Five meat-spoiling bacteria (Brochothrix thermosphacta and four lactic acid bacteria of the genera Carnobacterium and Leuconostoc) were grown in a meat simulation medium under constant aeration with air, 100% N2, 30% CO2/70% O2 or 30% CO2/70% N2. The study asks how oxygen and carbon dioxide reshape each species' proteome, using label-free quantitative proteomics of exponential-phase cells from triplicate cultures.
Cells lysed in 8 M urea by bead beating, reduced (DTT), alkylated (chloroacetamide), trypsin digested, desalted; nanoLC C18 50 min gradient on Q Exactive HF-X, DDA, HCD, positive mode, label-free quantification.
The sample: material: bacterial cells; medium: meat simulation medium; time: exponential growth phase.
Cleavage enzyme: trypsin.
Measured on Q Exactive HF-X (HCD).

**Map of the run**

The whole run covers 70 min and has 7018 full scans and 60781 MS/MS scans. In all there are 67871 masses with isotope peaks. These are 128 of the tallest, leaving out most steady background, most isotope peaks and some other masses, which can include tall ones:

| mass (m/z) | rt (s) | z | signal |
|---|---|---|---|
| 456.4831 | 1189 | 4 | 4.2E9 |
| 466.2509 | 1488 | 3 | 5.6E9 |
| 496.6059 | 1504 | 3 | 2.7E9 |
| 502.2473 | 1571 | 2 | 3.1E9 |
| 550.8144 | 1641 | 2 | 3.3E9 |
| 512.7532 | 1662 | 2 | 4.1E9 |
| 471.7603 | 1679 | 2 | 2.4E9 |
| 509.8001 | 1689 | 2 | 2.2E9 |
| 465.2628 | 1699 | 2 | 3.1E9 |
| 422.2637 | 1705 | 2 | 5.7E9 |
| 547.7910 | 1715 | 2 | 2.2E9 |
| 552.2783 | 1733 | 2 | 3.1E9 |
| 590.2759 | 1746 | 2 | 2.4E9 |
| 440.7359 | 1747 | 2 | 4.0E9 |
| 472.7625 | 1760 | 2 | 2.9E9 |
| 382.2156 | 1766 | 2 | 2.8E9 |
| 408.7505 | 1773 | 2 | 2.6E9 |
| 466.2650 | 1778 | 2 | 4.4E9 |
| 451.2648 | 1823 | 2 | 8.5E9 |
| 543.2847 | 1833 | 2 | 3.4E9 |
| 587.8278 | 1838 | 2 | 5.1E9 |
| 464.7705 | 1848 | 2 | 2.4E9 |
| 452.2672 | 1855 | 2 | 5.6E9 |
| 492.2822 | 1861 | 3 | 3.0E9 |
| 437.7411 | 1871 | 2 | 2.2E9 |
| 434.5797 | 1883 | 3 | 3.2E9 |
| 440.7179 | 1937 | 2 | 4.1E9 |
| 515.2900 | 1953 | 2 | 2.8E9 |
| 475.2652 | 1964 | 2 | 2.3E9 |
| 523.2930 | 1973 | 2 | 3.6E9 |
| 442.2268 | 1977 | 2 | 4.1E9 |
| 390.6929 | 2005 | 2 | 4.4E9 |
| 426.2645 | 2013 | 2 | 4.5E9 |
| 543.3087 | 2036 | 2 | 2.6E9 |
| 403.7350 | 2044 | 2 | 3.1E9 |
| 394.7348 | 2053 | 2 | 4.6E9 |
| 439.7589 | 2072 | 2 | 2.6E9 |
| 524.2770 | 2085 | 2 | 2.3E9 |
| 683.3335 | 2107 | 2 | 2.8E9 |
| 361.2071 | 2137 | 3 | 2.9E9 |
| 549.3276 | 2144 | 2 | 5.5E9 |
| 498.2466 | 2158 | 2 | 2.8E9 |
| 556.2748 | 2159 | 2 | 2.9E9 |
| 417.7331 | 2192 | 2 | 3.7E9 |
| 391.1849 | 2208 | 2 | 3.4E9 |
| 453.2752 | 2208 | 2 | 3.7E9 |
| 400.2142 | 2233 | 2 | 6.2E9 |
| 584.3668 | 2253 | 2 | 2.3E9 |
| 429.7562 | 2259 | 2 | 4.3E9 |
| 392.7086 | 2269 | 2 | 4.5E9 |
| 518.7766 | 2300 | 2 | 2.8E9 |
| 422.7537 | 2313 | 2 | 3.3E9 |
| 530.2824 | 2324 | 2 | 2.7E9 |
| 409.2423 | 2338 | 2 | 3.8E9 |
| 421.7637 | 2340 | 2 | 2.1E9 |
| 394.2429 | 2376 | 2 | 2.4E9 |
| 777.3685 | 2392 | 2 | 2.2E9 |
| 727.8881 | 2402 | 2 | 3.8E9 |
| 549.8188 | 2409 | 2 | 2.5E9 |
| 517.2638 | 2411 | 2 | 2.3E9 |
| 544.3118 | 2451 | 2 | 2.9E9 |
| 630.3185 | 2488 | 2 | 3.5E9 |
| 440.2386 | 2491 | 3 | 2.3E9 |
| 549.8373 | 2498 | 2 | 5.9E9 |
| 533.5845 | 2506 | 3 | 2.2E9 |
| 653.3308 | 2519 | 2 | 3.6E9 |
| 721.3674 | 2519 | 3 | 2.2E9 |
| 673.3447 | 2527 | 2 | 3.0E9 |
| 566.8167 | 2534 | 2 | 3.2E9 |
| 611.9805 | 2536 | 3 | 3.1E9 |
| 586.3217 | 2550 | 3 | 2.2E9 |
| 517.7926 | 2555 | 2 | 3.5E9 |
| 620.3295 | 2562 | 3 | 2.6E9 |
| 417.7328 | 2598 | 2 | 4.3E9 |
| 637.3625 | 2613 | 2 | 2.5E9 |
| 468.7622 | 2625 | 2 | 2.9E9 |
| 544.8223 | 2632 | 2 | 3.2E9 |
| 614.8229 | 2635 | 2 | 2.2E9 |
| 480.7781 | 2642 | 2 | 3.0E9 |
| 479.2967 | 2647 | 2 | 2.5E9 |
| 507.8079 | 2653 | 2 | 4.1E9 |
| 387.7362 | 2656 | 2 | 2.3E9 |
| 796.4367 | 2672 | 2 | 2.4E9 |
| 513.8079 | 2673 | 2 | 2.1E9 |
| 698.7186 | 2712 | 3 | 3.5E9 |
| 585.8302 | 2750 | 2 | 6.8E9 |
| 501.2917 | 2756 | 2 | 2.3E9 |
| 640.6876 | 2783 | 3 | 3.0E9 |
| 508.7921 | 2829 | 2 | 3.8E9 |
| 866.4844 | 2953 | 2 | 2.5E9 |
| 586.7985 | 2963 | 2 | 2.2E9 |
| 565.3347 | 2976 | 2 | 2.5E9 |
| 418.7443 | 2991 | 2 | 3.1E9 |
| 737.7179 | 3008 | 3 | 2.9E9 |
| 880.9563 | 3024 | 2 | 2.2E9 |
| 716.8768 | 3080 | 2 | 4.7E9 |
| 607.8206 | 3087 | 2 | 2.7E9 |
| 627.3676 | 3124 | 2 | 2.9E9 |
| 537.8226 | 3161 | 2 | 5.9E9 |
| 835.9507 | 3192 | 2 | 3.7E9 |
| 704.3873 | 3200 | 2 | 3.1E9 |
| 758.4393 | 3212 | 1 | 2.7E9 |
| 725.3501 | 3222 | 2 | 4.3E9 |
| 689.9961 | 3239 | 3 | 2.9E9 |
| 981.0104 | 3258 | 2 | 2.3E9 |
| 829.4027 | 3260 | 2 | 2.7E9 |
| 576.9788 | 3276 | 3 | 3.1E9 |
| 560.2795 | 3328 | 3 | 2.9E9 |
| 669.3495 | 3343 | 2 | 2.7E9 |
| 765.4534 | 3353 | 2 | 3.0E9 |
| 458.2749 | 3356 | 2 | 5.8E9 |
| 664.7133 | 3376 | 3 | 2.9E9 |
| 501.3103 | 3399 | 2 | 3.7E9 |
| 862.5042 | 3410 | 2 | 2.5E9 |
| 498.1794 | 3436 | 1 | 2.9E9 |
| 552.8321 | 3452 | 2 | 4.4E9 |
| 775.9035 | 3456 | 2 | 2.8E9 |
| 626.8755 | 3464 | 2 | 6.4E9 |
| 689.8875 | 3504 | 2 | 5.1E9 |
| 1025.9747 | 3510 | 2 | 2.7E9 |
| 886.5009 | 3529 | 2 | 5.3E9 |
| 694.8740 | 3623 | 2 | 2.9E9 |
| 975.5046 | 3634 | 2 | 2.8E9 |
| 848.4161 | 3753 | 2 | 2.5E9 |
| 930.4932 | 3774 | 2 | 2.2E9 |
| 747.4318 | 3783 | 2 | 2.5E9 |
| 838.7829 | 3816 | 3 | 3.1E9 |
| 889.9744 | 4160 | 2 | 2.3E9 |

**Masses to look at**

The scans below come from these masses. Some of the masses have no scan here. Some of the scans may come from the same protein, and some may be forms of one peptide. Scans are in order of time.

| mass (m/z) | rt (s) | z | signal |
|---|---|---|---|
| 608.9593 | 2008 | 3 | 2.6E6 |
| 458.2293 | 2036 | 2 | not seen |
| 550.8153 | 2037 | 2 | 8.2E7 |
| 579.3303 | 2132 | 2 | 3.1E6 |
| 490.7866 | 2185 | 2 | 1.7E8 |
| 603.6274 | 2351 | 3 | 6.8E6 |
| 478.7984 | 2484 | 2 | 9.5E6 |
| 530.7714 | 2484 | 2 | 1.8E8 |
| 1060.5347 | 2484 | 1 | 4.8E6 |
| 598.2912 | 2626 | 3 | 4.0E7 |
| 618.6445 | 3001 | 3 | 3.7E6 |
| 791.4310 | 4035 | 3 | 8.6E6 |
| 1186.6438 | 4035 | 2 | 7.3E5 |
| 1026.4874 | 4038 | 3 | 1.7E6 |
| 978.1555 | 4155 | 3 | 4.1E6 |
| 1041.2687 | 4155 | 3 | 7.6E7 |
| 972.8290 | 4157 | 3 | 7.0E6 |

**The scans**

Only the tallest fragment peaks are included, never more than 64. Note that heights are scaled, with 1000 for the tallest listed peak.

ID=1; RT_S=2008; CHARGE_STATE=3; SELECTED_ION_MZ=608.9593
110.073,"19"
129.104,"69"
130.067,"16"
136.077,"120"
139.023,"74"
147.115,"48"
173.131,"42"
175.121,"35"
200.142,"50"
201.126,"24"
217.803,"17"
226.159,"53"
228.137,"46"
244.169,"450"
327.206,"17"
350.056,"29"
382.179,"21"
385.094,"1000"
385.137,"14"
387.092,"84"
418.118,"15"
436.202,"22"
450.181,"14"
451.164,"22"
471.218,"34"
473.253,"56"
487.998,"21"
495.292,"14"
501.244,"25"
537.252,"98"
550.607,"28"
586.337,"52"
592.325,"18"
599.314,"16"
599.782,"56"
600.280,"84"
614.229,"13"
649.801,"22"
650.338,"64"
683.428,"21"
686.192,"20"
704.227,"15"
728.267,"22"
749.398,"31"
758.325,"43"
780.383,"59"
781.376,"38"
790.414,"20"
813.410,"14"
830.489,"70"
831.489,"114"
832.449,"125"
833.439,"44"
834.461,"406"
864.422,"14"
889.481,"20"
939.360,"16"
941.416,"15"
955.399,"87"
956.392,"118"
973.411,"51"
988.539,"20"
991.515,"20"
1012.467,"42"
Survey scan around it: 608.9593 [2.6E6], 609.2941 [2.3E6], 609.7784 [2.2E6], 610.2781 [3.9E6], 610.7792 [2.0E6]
Plausible peptides:
1. LNQHVM[Oxidation]SDAYLTNM[Oxidation]R, 0.90
Protein: MarR family transcriptional regulator (KII88_04670, A0AB35FZI1)
Assignments:
- 175.121: y1
- 436.202: y3
- 537.252: y4
- 650.338: y5
- 813.410: y6
- 228.137: b2
- 592.325: b5
- 941.416: b8
- 471.218: b8++
- 1012.467: b9
- 473.253: y4-CH4SO
- 586.337: y5-CH4SO
- 200.142: a2
- 110.073: Imm-H
- 136.077: Imm-Y

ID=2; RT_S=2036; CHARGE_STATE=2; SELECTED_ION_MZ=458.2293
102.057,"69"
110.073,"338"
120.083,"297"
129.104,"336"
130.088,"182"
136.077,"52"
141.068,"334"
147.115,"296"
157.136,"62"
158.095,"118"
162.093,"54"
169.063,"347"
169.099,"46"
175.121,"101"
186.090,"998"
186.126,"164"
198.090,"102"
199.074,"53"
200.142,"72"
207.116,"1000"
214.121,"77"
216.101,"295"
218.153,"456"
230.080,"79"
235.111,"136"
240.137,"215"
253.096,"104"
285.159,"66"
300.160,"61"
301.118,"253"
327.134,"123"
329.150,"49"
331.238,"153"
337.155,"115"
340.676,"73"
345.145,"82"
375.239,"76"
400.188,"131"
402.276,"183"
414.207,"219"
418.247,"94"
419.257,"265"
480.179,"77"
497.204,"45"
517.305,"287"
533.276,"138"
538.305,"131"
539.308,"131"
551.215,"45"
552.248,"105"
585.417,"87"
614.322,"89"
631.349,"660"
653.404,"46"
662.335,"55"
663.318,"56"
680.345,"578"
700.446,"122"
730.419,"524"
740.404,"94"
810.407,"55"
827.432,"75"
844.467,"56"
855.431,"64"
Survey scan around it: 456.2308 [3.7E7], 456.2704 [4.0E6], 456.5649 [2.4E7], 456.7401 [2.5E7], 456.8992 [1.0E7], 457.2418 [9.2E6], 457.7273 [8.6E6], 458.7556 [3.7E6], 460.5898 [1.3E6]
Plausible peptides:
1. SFFDRDK at M+1, 0.98
Protein: MarR family transcriptional regulator (KII88_04670, A0AB35FZI1)
Assignments:
- 147.115: y1
- 418.247: y3
- 533.276: y4
- 680.345: y5
- 340.676: y5++
- 414.207: y6++
- 235.111: b2
- 497.204: b4
- 129.104: y1-H2O
- 130.088: y1-NH3
- 662.335: y5-H2O
- 663.318: y5-NH3
- 207.116: a2
- 120.083: Imm-F

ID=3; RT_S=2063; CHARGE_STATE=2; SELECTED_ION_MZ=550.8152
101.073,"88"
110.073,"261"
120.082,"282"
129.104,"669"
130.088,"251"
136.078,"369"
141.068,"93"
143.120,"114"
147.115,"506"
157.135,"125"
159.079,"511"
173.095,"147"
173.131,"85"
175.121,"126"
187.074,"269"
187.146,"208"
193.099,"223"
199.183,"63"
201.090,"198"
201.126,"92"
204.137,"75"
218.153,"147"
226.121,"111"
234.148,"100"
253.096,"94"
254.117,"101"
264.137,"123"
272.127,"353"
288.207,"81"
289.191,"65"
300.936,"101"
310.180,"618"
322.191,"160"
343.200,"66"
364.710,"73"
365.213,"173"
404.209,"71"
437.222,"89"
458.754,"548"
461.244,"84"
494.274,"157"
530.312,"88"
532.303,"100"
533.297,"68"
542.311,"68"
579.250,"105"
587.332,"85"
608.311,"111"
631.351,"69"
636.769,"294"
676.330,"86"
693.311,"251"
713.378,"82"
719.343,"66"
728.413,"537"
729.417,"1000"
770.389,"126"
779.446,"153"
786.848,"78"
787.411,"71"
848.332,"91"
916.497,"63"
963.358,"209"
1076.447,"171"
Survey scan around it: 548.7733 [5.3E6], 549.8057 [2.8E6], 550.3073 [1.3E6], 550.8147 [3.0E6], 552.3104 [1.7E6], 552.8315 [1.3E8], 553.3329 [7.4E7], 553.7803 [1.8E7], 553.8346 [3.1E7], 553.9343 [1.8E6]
Plausible peptides:
1. LAHDLYVAAK, 0.99
Protein: Probable transcriptional regulatory protein KII88_03660 (KII88_03660, A0AB35FYU7)
Assignments:
- 147.115: y1
- 218.153: y2
- 289.191: y3
- 779.446: y7
- 916.497: y8
- 458.754: y8++
- 494.274: y9++
- 322.191: b3
- 437.222: b4
- 129.104: y1-H2O
- 130.088: y1-NH3
- 201.126: y2-NH3
- 157.135: a2
- 110.073: Imm-H
- 136.078: Imm-Y

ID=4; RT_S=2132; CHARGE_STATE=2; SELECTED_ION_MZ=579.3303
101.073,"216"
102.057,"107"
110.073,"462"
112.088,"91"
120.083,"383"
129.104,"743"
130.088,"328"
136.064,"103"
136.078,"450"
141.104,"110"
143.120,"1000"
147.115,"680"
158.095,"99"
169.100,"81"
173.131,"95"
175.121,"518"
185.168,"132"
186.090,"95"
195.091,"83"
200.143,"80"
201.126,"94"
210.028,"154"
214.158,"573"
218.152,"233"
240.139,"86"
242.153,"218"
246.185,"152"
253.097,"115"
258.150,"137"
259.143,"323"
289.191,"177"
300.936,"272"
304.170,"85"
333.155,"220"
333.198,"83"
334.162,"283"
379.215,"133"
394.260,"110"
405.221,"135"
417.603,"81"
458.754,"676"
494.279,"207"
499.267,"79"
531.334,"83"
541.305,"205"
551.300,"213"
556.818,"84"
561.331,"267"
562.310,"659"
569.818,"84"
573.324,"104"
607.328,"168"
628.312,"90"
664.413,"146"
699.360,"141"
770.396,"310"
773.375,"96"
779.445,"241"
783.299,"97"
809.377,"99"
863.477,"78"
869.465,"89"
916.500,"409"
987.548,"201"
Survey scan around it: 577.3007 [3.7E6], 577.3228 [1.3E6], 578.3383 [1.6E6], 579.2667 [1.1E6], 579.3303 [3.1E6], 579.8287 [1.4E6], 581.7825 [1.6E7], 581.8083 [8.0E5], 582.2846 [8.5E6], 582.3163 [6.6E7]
Against scan 3, the neutral mass is about 57.03 Da heavier. Recurring here: that scan's y1, y2, y3, y7, y8 and y8++. Moved by the same mass: that scan's b3 to 379.215.
Plausible peptides:
1. [Carbamidomethyl]-LAHDLYVAAK, 0.70
Protein: Probable transcriptional regulatory protein KII88_03660 (KII88_03660, A0AB35FYU7), if the peptide is right
Assignments:
- 147.115: y1
- 218.152: y2
- 289.191: y3
- 664.413: y6
- 779.445: y7
- 916.500: y8
- 458.754: y8++
- 987.548: y9
- 242.153: b2
- 379.215: b3
- 607.328: b5
- 304.170: b5++
- 770.396: b6
- 869.465: b7
- 129.104: y1-H2O
- 130.088: y1-NH3
- 200.143: y2-H2O
- 201.126: y2-NH3
- 143.120: a1
- 214.158: a2
- 253.097: internal HD
- 405.221: internal YVAA
- 110.073: Imm-H
- 136.078: Imm-Y

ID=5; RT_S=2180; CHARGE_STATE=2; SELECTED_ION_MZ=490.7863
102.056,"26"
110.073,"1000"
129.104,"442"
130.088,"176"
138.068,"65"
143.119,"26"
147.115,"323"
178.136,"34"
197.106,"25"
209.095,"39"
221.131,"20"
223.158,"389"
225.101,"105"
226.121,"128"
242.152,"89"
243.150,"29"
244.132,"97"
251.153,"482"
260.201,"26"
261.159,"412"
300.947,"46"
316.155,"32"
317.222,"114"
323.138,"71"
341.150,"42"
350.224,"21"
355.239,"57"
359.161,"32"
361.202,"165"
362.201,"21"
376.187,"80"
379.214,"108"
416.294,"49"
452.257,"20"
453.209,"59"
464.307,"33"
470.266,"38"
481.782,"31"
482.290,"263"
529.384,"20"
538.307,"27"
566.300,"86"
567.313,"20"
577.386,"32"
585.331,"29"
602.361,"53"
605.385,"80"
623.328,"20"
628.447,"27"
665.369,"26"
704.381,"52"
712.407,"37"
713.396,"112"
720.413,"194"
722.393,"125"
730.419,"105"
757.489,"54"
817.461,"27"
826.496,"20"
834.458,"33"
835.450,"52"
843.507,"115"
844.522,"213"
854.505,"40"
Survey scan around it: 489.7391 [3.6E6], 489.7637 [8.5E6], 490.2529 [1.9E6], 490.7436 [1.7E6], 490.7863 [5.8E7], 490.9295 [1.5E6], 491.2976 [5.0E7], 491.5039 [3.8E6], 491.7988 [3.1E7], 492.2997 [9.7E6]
Plausible peptides:
1. HLQLLDNK, 0.99
Protein: MarR family transcriptional regulator (KII88_04670, A0AB35FZI1)
Assignments:
- 147.115: y1
- 261.159: y2
- 376.187: y3
- 602.361: y5
- 730.419: y6
- 843.507: y7
- 251.153: b2
- 379.214: b3
- 605.385: b5
- 720.413: b6
- 834.458: b7
- 129.104: y1-H2O
- 130.088: y1-NH3
- 243.150: y2-H2O
- 244.132: y2-NH3
- 359.161: y3-NH3
- 585.331: y5-NH3
- 712.407: y6-H2O
- 713.396: y6-NH3
- 361.202: b3-H2O
- 223.158: a2
- 577.386: a5
- 481.782: prec-H2O++
- 242.152: internal LQ
- 355.239: internal LQL
- 470.266: internal QLLD
- 110.073: Imm-H
Another precursor seems to contribute: HSEVLVGIK (2+, m/z 491.30): b2 225.101, y2 260.201, y3 317.222, y4 416.294, b5 566.300, y6 628.447, b6 665.369, b7 722.393, y7 757.489, y8 844.522

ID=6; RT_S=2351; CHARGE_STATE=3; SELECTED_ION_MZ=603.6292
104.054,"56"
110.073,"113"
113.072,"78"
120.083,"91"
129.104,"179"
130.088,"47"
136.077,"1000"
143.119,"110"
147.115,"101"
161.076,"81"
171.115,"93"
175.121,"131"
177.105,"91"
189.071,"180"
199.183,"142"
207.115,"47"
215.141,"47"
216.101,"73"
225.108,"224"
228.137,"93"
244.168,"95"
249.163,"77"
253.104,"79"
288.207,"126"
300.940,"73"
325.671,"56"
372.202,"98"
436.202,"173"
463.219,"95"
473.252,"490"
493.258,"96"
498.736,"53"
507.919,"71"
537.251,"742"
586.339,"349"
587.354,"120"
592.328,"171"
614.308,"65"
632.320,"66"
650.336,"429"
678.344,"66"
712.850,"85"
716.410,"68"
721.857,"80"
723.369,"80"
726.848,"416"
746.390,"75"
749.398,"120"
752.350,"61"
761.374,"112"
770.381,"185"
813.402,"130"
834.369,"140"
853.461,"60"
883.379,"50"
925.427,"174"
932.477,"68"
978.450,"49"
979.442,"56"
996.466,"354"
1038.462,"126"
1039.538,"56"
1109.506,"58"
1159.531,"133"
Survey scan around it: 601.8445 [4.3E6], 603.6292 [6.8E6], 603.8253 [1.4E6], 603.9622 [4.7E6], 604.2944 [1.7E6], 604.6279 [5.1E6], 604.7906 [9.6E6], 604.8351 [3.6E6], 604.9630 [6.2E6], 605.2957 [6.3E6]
Relative to scan 1, the neutral mass is about 15.99 Da lighter. Shared peaks include scan 1's b2, b5, y1, y3, y4, y5 and y6. Moved by the same mass, divided by the ion's charge: that scan's b8 to 925.427, b8++ to 463.219, b9 to 996.466.
Plausible peptides:
1. LNQHVMSDAYLTNM[Oxidation]R, 0.99
Protein: MarR family transcriptional regulator (KII88_04670, A0AB35FZI1)
Assignments:
- 175.121: y1
- 436.202: y3
- 537.251: y4
- 650.336: y5
- 325.671: y5++
- 813.402: y6
- 228.137: b2
- 493.258: b4
- 592.328: b5
- 723.369: b6
- 925.427: b8
- 463.219: b8++
- 996.466: b9
- 498.736: b9++
- 1159.531: b10
- 372.202: y3-CH4SO
- 473.252: y4-CH4SO
- 586.339: y5-CH4SO
- 632.320: y5-H2O
- 749.398: y6-CH4SO
- 978.450: b9-H2O
- 979.442: b9-NH3
- 215.141: internal LT
- 216.101: internal TN
- 104.054: Imm-M
- 110.073: Imm-H
- 136.077: Imm-Y

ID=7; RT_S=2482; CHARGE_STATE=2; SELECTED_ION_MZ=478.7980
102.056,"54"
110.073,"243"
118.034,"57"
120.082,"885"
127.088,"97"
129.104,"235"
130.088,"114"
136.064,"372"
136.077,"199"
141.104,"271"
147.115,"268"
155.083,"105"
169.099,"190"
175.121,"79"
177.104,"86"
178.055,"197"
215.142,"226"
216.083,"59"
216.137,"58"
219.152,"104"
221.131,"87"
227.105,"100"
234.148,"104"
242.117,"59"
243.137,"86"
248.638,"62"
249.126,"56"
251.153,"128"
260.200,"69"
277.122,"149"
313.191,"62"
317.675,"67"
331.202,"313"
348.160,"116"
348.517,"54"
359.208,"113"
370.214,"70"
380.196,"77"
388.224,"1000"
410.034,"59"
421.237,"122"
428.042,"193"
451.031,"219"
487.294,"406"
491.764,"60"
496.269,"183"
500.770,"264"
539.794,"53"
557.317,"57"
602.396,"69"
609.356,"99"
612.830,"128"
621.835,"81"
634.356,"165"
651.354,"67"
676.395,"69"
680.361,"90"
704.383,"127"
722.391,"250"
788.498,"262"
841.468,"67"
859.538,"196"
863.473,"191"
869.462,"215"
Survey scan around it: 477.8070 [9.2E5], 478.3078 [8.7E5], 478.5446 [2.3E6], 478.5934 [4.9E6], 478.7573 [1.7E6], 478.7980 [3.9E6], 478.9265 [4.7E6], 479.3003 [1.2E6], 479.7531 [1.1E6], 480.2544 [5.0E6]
Plausible peptides:
1. PASVTQIIK, 0.80
Protein: MarR family transcriptional regulator (KII88_04670, A0AB35FZI1), if the peptide is right
Assignments:
- 147.115: y1
- 260.200: y2
- 602.396: y5
- 788.498: y7
- 859.538: y8
- 169.099: b2
- 129.104: y1-H2O
- 130.088: y1-NH3
- 141.104: a2

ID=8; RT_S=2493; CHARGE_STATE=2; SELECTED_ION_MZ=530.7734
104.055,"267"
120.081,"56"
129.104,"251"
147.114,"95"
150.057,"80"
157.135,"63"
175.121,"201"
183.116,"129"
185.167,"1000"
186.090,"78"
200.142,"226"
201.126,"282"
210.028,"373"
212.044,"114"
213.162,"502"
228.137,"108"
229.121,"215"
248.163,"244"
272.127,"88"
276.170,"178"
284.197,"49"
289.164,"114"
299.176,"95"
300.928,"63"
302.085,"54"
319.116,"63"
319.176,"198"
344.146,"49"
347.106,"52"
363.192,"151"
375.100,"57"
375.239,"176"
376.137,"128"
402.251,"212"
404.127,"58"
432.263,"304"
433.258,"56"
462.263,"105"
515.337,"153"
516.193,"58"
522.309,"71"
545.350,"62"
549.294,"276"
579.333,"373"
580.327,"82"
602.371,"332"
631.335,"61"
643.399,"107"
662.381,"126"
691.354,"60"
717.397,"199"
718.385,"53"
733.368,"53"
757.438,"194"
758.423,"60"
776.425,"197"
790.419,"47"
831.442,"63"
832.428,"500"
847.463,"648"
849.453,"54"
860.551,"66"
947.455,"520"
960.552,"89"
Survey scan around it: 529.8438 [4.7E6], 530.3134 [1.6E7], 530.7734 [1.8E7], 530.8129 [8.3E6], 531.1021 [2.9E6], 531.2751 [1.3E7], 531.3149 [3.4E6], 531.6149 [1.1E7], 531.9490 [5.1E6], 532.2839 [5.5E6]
Plausible peptides:
1. DGMNQILNR, 0.90
Protein: Asp23/Gls24 family envelope stress response protein (KII88_03835, A0AB35FZB4)
Assignments:
- 175.121: y1
- 289.164: y2
- 402.251: y3
- 515.337: y4
- 643.399: y5
- 757.438: y6
- 104.055: Imm-M
Another precursor seems to contribute: VLANLSVDTK (2+, m/z 530.31): y1 147.114, b2 213.162, y2 248.163, y3 363.192, y4 462.263, y5 549.294, y6 662.381, y7 776.425, y8 847.463, y9 960.552

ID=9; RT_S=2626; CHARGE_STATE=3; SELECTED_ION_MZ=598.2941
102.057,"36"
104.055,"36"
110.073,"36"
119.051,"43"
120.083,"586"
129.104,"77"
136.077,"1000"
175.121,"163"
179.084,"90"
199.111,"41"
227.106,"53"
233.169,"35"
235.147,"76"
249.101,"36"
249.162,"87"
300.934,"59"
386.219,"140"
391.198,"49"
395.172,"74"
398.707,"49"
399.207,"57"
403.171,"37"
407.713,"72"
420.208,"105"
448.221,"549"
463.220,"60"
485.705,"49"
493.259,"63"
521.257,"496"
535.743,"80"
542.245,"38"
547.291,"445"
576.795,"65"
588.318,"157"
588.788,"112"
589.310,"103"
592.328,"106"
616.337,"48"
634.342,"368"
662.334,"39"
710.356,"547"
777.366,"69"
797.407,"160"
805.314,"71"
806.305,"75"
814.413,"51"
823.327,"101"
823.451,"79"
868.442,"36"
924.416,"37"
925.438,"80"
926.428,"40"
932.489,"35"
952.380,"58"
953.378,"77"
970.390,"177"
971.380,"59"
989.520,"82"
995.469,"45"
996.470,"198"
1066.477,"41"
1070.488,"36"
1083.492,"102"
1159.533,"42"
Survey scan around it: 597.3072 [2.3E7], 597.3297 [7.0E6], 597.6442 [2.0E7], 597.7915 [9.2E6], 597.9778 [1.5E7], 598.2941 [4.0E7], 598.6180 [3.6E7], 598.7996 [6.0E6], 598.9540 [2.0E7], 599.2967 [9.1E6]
Compared with scan 6, the neutral mass is about 16.01 Da lighter. The peaks in common include that scan's b4, b5, b8, b8++, b9, b10 and y1. Moved by the same mass: that scan's y3 to 420.208, y4 to 521.257, y5 to 634.342, y6 to 797.407.
Plausible peptides:
1. LNQHVMSDAYLTNMR, 0.99
Protein: MarR family transcriptional regulator (KII88_04670, A0AB35FZI1)
Assignments:
- 175.121: y1
- 420.208: y3
- 521.257: y4
- 634.342: y5
- 797.407: y6
- 399.207: y6++
- 868.442: y7
- 493.259: b4
- 592.328: b5
- 925.438: b8
- 463.220: b8++
- 996.470: b9
- 1159.533: b10
- 616.337: y5-H2O
- 104.055: Imm-M
- 110.073: Imm-H
- 136.077: Imm-Y
Another precursor seems to contribute: QHEPDSEFLYVGSER (3+, m/z 598.28): y3 391.198, b3 395.172, y4 448.221, y5 547.291, y6 710.356, b7 823.327, b9 1083.492

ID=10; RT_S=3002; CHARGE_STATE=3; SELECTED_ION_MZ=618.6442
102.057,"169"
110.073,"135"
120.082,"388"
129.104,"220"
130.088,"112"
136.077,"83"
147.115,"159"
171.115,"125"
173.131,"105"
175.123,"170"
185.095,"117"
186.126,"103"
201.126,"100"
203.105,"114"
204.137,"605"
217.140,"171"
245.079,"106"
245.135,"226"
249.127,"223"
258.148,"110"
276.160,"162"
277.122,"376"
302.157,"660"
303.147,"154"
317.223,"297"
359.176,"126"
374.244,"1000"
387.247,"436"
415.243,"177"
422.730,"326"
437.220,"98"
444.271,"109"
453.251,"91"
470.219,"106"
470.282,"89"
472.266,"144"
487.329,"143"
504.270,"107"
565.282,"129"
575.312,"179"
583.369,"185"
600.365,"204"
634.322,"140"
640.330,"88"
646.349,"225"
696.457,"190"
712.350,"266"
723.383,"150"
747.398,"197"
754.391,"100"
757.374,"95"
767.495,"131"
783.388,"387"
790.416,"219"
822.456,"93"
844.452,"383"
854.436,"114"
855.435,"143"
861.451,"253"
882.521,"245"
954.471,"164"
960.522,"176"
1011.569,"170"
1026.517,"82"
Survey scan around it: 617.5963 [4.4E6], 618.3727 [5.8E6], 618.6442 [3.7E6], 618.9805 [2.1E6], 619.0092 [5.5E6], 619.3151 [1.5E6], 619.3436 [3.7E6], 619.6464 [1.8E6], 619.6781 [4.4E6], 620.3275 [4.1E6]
Plausible peptides:
1. HFGGALGTSGSVAFQFDR, 0.90
Protein: Probable transcriptional regulatory protein KII88_03660 (KII88_03660, A0AB35FYU7)
Assignments:
- 175.123: y1
- 437.220: y3
- 565.282: y4
- 712.350: y5
- 783.388: y6
- 1026.517: y9
- 470.219: b5
- 640.330: b7
- 954.471: b11-H2O
- 110.073: Imm-H
- 120.082: Imm-F

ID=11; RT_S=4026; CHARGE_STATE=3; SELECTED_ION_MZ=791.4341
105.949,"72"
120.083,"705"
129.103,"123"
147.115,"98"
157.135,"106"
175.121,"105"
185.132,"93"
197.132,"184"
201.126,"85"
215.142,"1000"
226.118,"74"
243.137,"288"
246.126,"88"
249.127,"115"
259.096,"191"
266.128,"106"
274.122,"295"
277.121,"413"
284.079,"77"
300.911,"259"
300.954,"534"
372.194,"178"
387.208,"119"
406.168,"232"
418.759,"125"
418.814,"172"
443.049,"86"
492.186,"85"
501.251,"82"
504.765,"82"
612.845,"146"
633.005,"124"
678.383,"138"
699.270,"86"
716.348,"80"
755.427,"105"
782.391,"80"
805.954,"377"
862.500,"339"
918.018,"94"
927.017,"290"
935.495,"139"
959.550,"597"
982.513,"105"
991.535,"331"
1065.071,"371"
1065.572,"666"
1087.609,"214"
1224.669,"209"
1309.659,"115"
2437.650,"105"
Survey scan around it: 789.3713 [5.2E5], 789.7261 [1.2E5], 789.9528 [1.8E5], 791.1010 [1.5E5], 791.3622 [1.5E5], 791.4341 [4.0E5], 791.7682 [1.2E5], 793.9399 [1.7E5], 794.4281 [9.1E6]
Plausible peptides:
1. EIFEELTTLAHQPAIWFVAR at M+1, 0.99
Protein: MarR family transcriptional regulator (KII88_04670, A0AB35FZI1)
Assignments:
- 175.121: y1
- 678.383: y5
- 862.500: y7
- 959.550: y8
- 1087.609: y9
- 1224.669: y10
- 612.845: y10++
- 755.427: y13++
- 805.954: y14++
- 927.017: y16++
- 991.535: y17++
- 1065.071: y18++
- 243.137: b2
- 918.018: y16-H2O++
- 372.194: b3-H2O
- 782.391: b14-NH3++
- 215.142: a2
- 157.135: internal LA-CO
- 185.132: internal LA
- 249.127: internal FE-CO
- 259.096: internal EE
- 266.128: internal HQ
- 277.121: internal FE
- 406.168: internal FEE
- 120.083: Imm-F
- 1065.572: y18++ M+1

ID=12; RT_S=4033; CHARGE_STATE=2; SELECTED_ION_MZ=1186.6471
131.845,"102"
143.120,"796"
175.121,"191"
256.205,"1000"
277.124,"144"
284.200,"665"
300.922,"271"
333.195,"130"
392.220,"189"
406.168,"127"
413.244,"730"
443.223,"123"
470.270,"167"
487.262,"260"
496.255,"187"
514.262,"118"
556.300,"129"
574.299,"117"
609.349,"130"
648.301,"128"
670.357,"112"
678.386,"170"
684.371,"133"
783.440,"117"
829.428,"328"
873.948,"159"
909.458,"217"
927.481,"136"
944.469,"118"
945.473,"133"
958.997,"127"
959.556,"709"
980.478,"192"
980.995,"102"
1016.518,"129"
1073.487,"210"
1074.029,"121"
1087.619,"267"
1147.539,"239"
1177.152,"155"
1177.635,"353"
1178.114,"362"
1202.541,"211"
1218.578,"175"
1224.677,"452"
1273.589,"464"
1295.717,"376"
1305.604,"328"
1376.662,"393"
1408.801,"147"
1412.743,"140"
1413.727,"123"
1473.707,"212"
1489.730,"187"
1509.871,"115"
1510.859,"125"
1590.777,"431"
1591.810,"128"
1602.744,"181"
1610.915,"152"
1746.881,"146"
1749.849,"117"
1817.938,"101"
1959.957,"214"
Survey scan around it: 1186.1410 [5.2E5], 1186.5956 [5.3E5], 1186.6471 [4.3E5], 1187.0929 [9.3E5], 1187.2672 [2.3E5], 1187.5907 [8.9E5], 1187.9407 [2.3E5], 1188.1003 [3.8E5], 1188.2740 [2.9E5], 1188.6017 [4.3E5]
Plausible peptides:
1. EIFEELTTLAHQPAIWFVAR at M+1, 0.90
Protein: MarR family transcriptional regulator (KII88_04670, A0AB35FZI1)
Assignments:
- 175.121: y1
- 678.386: y5
- 959.556: y8
- 1087.619: y9
- 1224.677: y10
- 1295.717: y11
- 1408.801: y12
- 648.301: b5
- 945.473: b8-H2O
- 1177.635: prec-NH3++

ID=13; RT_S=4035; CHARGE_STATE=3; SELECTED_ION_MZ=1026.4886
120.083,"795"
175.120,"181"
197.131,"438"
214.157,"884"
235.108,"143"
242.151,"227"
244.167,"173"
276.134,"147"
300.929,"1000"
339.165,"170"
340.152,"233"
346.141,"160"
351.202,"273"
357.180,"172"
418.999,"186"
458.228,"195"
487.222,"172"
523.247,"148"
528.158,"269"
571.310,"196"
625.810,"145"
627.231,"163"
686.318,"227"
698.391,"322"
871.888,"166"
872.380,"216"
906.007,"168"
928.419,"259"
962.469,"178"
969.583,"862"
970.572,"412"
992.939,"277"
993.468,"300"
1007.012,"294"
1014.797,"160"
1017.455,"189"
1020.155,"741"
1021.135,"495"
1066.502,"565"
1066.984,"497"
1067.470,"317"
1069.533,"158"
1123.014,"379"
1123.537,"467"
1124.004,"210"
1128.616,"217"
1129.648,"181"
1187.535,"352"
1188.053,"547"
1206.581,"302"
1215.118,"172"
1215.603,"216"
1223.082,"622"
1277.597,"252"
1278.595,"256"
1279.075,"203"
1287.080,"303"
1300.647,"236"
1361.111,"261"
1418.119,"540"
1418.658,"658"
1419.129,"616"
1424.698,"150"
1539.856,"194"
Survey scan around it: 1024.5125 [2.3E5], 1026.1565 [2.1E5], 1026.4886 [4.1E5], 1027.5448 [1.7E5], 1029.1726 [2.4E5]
Plausible peptides:
1. QIDFQAELFEIFDDDEREQFGESLR at M+1, 0.80
2. QIDFQ[Deamidated]AELFEIFDDDEREQFGESLR, 0.15
Deamidation and a 13C precursor both add about 1 Da.
Protein: MarR family transcriptional regulator (KII88_04670, A0AB35FZI1)
Assignments for the leading candidate:
- 175.120: y1
- 625.810: y10++
- 871.888: y14++
- 928.419: y15++
- 992.939: y16++
- 1066.502: y17++
- 1123.014: y18++
- 1187.535: y19++
- 1223.082: y20++
- 1418.119: y23++
- 242.151: b2
- 357.180: b3
- 1287.080: b21++
- 1278.595: y21-NH3++
- 339.165: b3-H2O
- 340.152: b3-NH3
- 487.222: b4-NH3
- 686.318: b6-NH3
- 214.157: a2
- 1020.155: prec-H2O+++
- 120.083: Imm-F

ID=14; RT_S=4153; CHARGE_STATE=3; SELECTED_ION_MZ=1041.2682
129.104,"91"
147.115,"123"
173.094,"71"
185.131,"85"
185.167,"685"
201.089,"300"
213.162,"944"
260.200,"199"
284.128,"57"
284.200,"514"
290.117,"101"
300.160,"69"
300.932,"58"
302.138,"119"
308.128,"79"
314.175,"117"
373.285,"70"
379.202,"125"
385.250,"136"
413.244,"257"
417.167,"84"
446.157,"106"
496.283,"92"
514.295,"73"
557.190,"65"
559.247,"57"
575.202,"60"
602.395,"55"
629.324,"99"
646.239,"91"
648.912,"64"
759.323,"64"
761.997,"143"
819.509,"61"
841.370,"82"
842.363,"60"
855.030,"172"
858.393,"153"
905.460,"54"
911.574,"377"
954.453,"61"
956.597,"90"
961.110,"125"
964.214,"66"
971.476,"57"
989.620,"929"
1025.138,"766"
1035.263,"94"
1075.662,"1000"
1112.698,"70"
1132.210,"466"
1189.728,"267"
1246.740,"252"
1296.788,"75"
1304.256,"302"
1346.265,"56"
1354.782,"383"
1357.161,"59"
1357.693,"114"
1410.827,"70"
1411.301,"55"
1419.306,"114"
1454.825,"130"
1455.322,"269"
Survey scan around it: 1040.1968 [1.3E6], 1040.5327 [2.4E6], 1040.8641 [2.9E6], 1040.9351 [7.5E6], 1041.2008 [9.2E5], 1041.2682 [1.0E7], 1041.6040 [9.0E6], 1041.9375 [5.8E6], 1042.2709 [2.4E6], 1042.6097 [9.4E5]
Plausible peptides:
1. VLAETDNDLTAGVIADILAIRPASVTQIIK at M+1, 0.99
Protein: MarR family transcriptional regulator (KII88_04670, A0AB35FZI1)
Assignments:
- 147.115: y1
- 260.200: y2
- 373.285: y3
- 602.395: y5
- 956.597: y9
- 1112.698: y10
- 648.912: y12++
- 761.997: y14++
- 819.509: y15++
- 855.030: y16++
- 911.574: y17++
- 961.110: y18++
- 989.620: y19++
- 1025.138: y20++
- 1075.662: y21++
- 1132.210: y22++
- 1189.728: y23++
- 1246.740: y24++
- 1304.256: y25++
- 1354.782: y26++
- 1419.306: y27++
- 1454.825: y28++
- 213.162: b2
- 284.200: b3
- 413.244: b4
- 514.295: b5
- 629.324: b6
- 858.393: b8
- 971.476: b9
- 129.104: y1-H2O
- 1346.265: y26-NH3++
- 496.283: b5-H2O
- 841.370: b8-NH3
- 954.453: b9-NH3
- 185.167: a2
- 385.250: a4
- 1035.263: prec-NH3+++
- 173.094: internal TA
- 185.131: internal LA
- 201.089: internal AE
- 284.128: internal AET-H2O
- 300.160: internal IAD
- 302.138: internal AET
- 314.175: internal LAE
- 417.167: internal AETD
- 446.157: internal TDND
- 1455.322: y28++ M+1

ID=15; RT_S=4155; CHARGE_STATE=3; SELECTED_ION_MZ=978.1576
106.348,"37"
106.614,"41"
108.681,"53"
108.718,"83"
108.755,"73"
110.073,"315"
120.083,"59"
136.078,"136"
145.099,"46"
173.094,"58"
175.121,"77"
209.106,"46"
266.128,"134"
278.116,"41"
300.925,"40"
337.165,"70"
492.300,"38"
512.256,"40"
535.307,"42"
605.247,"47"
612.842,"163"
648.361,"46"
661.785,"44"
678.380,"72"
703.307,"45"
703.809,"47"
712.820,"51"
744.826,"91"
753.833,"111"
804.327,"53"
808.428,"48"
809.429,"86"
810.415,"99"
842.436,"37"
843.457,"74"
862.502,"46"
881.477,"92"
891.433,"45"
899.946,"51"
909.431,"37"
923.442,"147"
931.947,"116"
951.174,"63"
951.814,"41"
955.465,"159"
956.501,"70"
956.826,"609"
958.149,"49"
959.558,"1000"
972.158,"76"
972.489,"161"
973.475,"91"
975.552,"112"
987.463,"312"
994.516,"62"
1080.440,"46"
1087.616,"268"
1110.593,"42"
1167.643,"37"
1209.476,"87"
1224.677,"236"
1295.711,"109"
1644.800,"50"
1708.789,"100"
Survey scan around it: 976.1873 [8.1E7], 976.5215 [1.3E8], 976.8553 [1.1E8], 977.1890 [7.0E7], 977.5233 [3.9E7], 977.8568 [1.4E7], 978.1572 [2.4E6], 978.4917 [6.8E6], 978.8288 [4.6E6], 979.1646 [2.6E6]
Plausible peptides:
1. [Formyl]-M[Oxidation]DDREIFEELTTLAHQPAIWFVAR, 0.60
Protein: MarR family transcriptional regulator (KII88_04670, A0AB35FZI1), if the peptide is right
Assignments:
- 175.121: y1
- 492.300: y4
- 678.380: y5
- 862.502: y7
- 959.558: y8
- 1087.616: y9
- 1224.677: y10
- 612.842: y10++
- 1295.711: y11
- 648.361: y11++
- 881.477: y22+++
- 804.327: b6
- 1080.440: b8
- 1209.476: b9
- 605.247: b9++
- 661.785: b10++
- 1708.789: b14
- 987.463: b16++
- 703.307: b11-H2O++
- 753.833: b12-H2O++
- 1644.800: b14-CH4SO
- 956.826: prec-CH4SO+++
- 972.158: prec-H2O+++
- 972.489: prec-NH3+++
- 209.106: internal AH
- 266.128: internal HQ
- 337.165: internal AHQ
- 110.073: Imm-H
- 120.083: Imm-F
- 703.809: b11-H2O++ M+1

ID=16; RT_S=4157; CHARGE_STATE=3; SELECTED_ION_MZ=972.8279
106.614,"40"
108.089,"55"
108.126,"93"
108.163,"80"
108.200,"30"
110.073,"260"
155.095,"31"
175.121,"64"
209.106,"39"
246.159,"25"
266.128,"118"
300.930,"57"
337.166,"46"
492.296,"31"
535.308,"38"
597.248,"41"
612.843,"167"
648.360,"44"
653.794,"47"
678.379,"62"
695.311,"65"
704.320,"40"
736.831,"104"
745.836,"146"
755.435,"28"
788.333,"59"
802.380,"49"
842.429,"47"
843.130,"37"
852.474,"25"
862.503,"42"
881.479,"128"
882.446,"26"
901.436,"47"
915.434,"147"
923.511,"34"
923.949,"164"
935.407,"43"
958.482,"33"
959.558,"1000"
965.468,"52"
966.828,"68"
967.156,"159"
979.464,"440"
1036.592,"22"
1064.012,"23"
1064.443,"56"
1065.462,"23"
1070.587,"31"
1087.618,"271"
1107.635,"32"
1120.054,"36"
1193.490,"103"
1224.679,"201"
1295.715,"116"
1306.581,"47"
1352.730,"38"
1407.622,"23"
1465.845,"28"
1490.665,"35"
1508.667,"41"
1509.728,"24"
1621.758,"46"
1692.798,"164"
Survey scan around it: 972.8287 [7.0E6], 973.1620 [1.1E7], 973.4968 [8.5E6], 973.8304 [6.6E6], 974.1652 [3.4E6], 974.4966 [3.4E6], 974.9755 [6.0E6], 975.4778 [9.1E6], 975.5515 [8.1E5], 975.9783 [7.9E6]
Plausible peptides: no peptide assigned

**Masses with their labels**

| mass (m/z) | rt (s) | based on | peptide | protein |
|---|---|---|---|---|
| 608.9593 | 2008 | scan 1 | LNQHVM[Oxidation]SDAYLTNM[Oxidation]R | MarR family transcriptional regulator (A0AB35FZI1) |
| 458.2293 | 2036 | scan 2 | SFFDRDK at M+1 | MarR family transcriptional regulator (A0AB35FZI1) |
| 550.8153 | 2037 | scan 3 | LAHDLYVAAK | Probable transcriptional regulatory protein KII88_03660 (A0AB35FYU7) |
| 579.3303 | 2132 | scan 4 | [Carbamidomethyl]-LAHDLYVAAK (uncertain) | Probable transcriptional regulatory protein KII88_03660 (A0AB35FYU7), if the peptide is right |
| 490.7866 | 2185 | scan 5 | HLQLLDNK | MarR family transcriptional regulator (A0AB35FZI1) |
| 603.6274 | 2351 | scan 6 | LNQHVMSDAYLTNM[Oxidation]R | MarR family transcriptional regulator (A0AB35FZI1) |
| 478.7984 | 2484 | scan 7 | PASVTQIIK (uncertain) | MarR family transcriptional regulator (A0AB35FZI1), if the peptide is right |
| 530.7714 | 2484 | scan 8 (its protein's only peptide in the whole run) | DGMNQILNR | Asp23/Gls24 family envelope stress response protein (A0AB35FZB4) (rests on one peptide) |
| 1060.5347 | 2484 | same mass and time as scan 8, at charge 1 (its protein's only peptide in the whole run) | DGMNQILNR | Asp23/Gls24 family envelope stress response protein (A0AB35FZB4) (rests on one peptide) |
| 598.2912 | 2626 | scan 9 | LNQHVMSDAYLTNMR | MarR family transcriptional regulator (A0AB35FZI1) |
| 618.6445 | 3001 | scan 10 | HFGGALGTSGSVAFQFDR | Probable transcriptional regulatory protein KII88_03660 (A0AB35FYU7) |
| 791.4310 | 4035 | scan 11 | EIFEELTTLAHQPAIWFVAR at M+1 | MarR family transcriptional regulator (A0AB35FZI1) |
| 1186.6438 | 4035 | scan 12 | EIFEELTTLAHQPAIWFVAR at M+1 | MarR family transcriptional regulator (A0AB35FZI1) |
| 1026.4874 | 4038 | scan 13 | QIDFQAELFEIFDDDEREQFGESLR at M+1 (uncertain) | MarR family transcriptional regulator (A0AB35FZI1) |
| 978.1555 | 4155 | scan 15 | [Formyl]-M[Oxidation]DDREIFEELTTLAHQPAIWFVAR (uncertain) | MarR family transcriptional regulator (A0AB35FZI1), if the peptide is right |
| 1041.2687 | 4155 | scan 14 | VLAETDNDLTAGVIADILAIRPASVTQIIK at M+1 | MarR family transcriptional regulator (A0AB35FZI1) |
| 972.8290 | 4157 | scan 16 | unlabelled | - |

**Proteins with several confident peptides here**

- Scans 1, 2, 5, 6, 9, 11, 12, 13 and 14: 6 peptides of MarR family transcriptional regulator (KII88_04670, A0AB35FZI1). These scans cover residues 5-24, 44-73, 104-136, 138-152 and 193-199 of its 203 residues. Scans 7 and 15 may belong here too.
- Scans 3 and 10: 2 peptides of Probable transcriptional regulatory protein KII88_03660 (KII88_03660, A0AB35FYU7). These scans cover residues 28-37 and 118-135 of its 240 residues. Scan 4 may belong here too.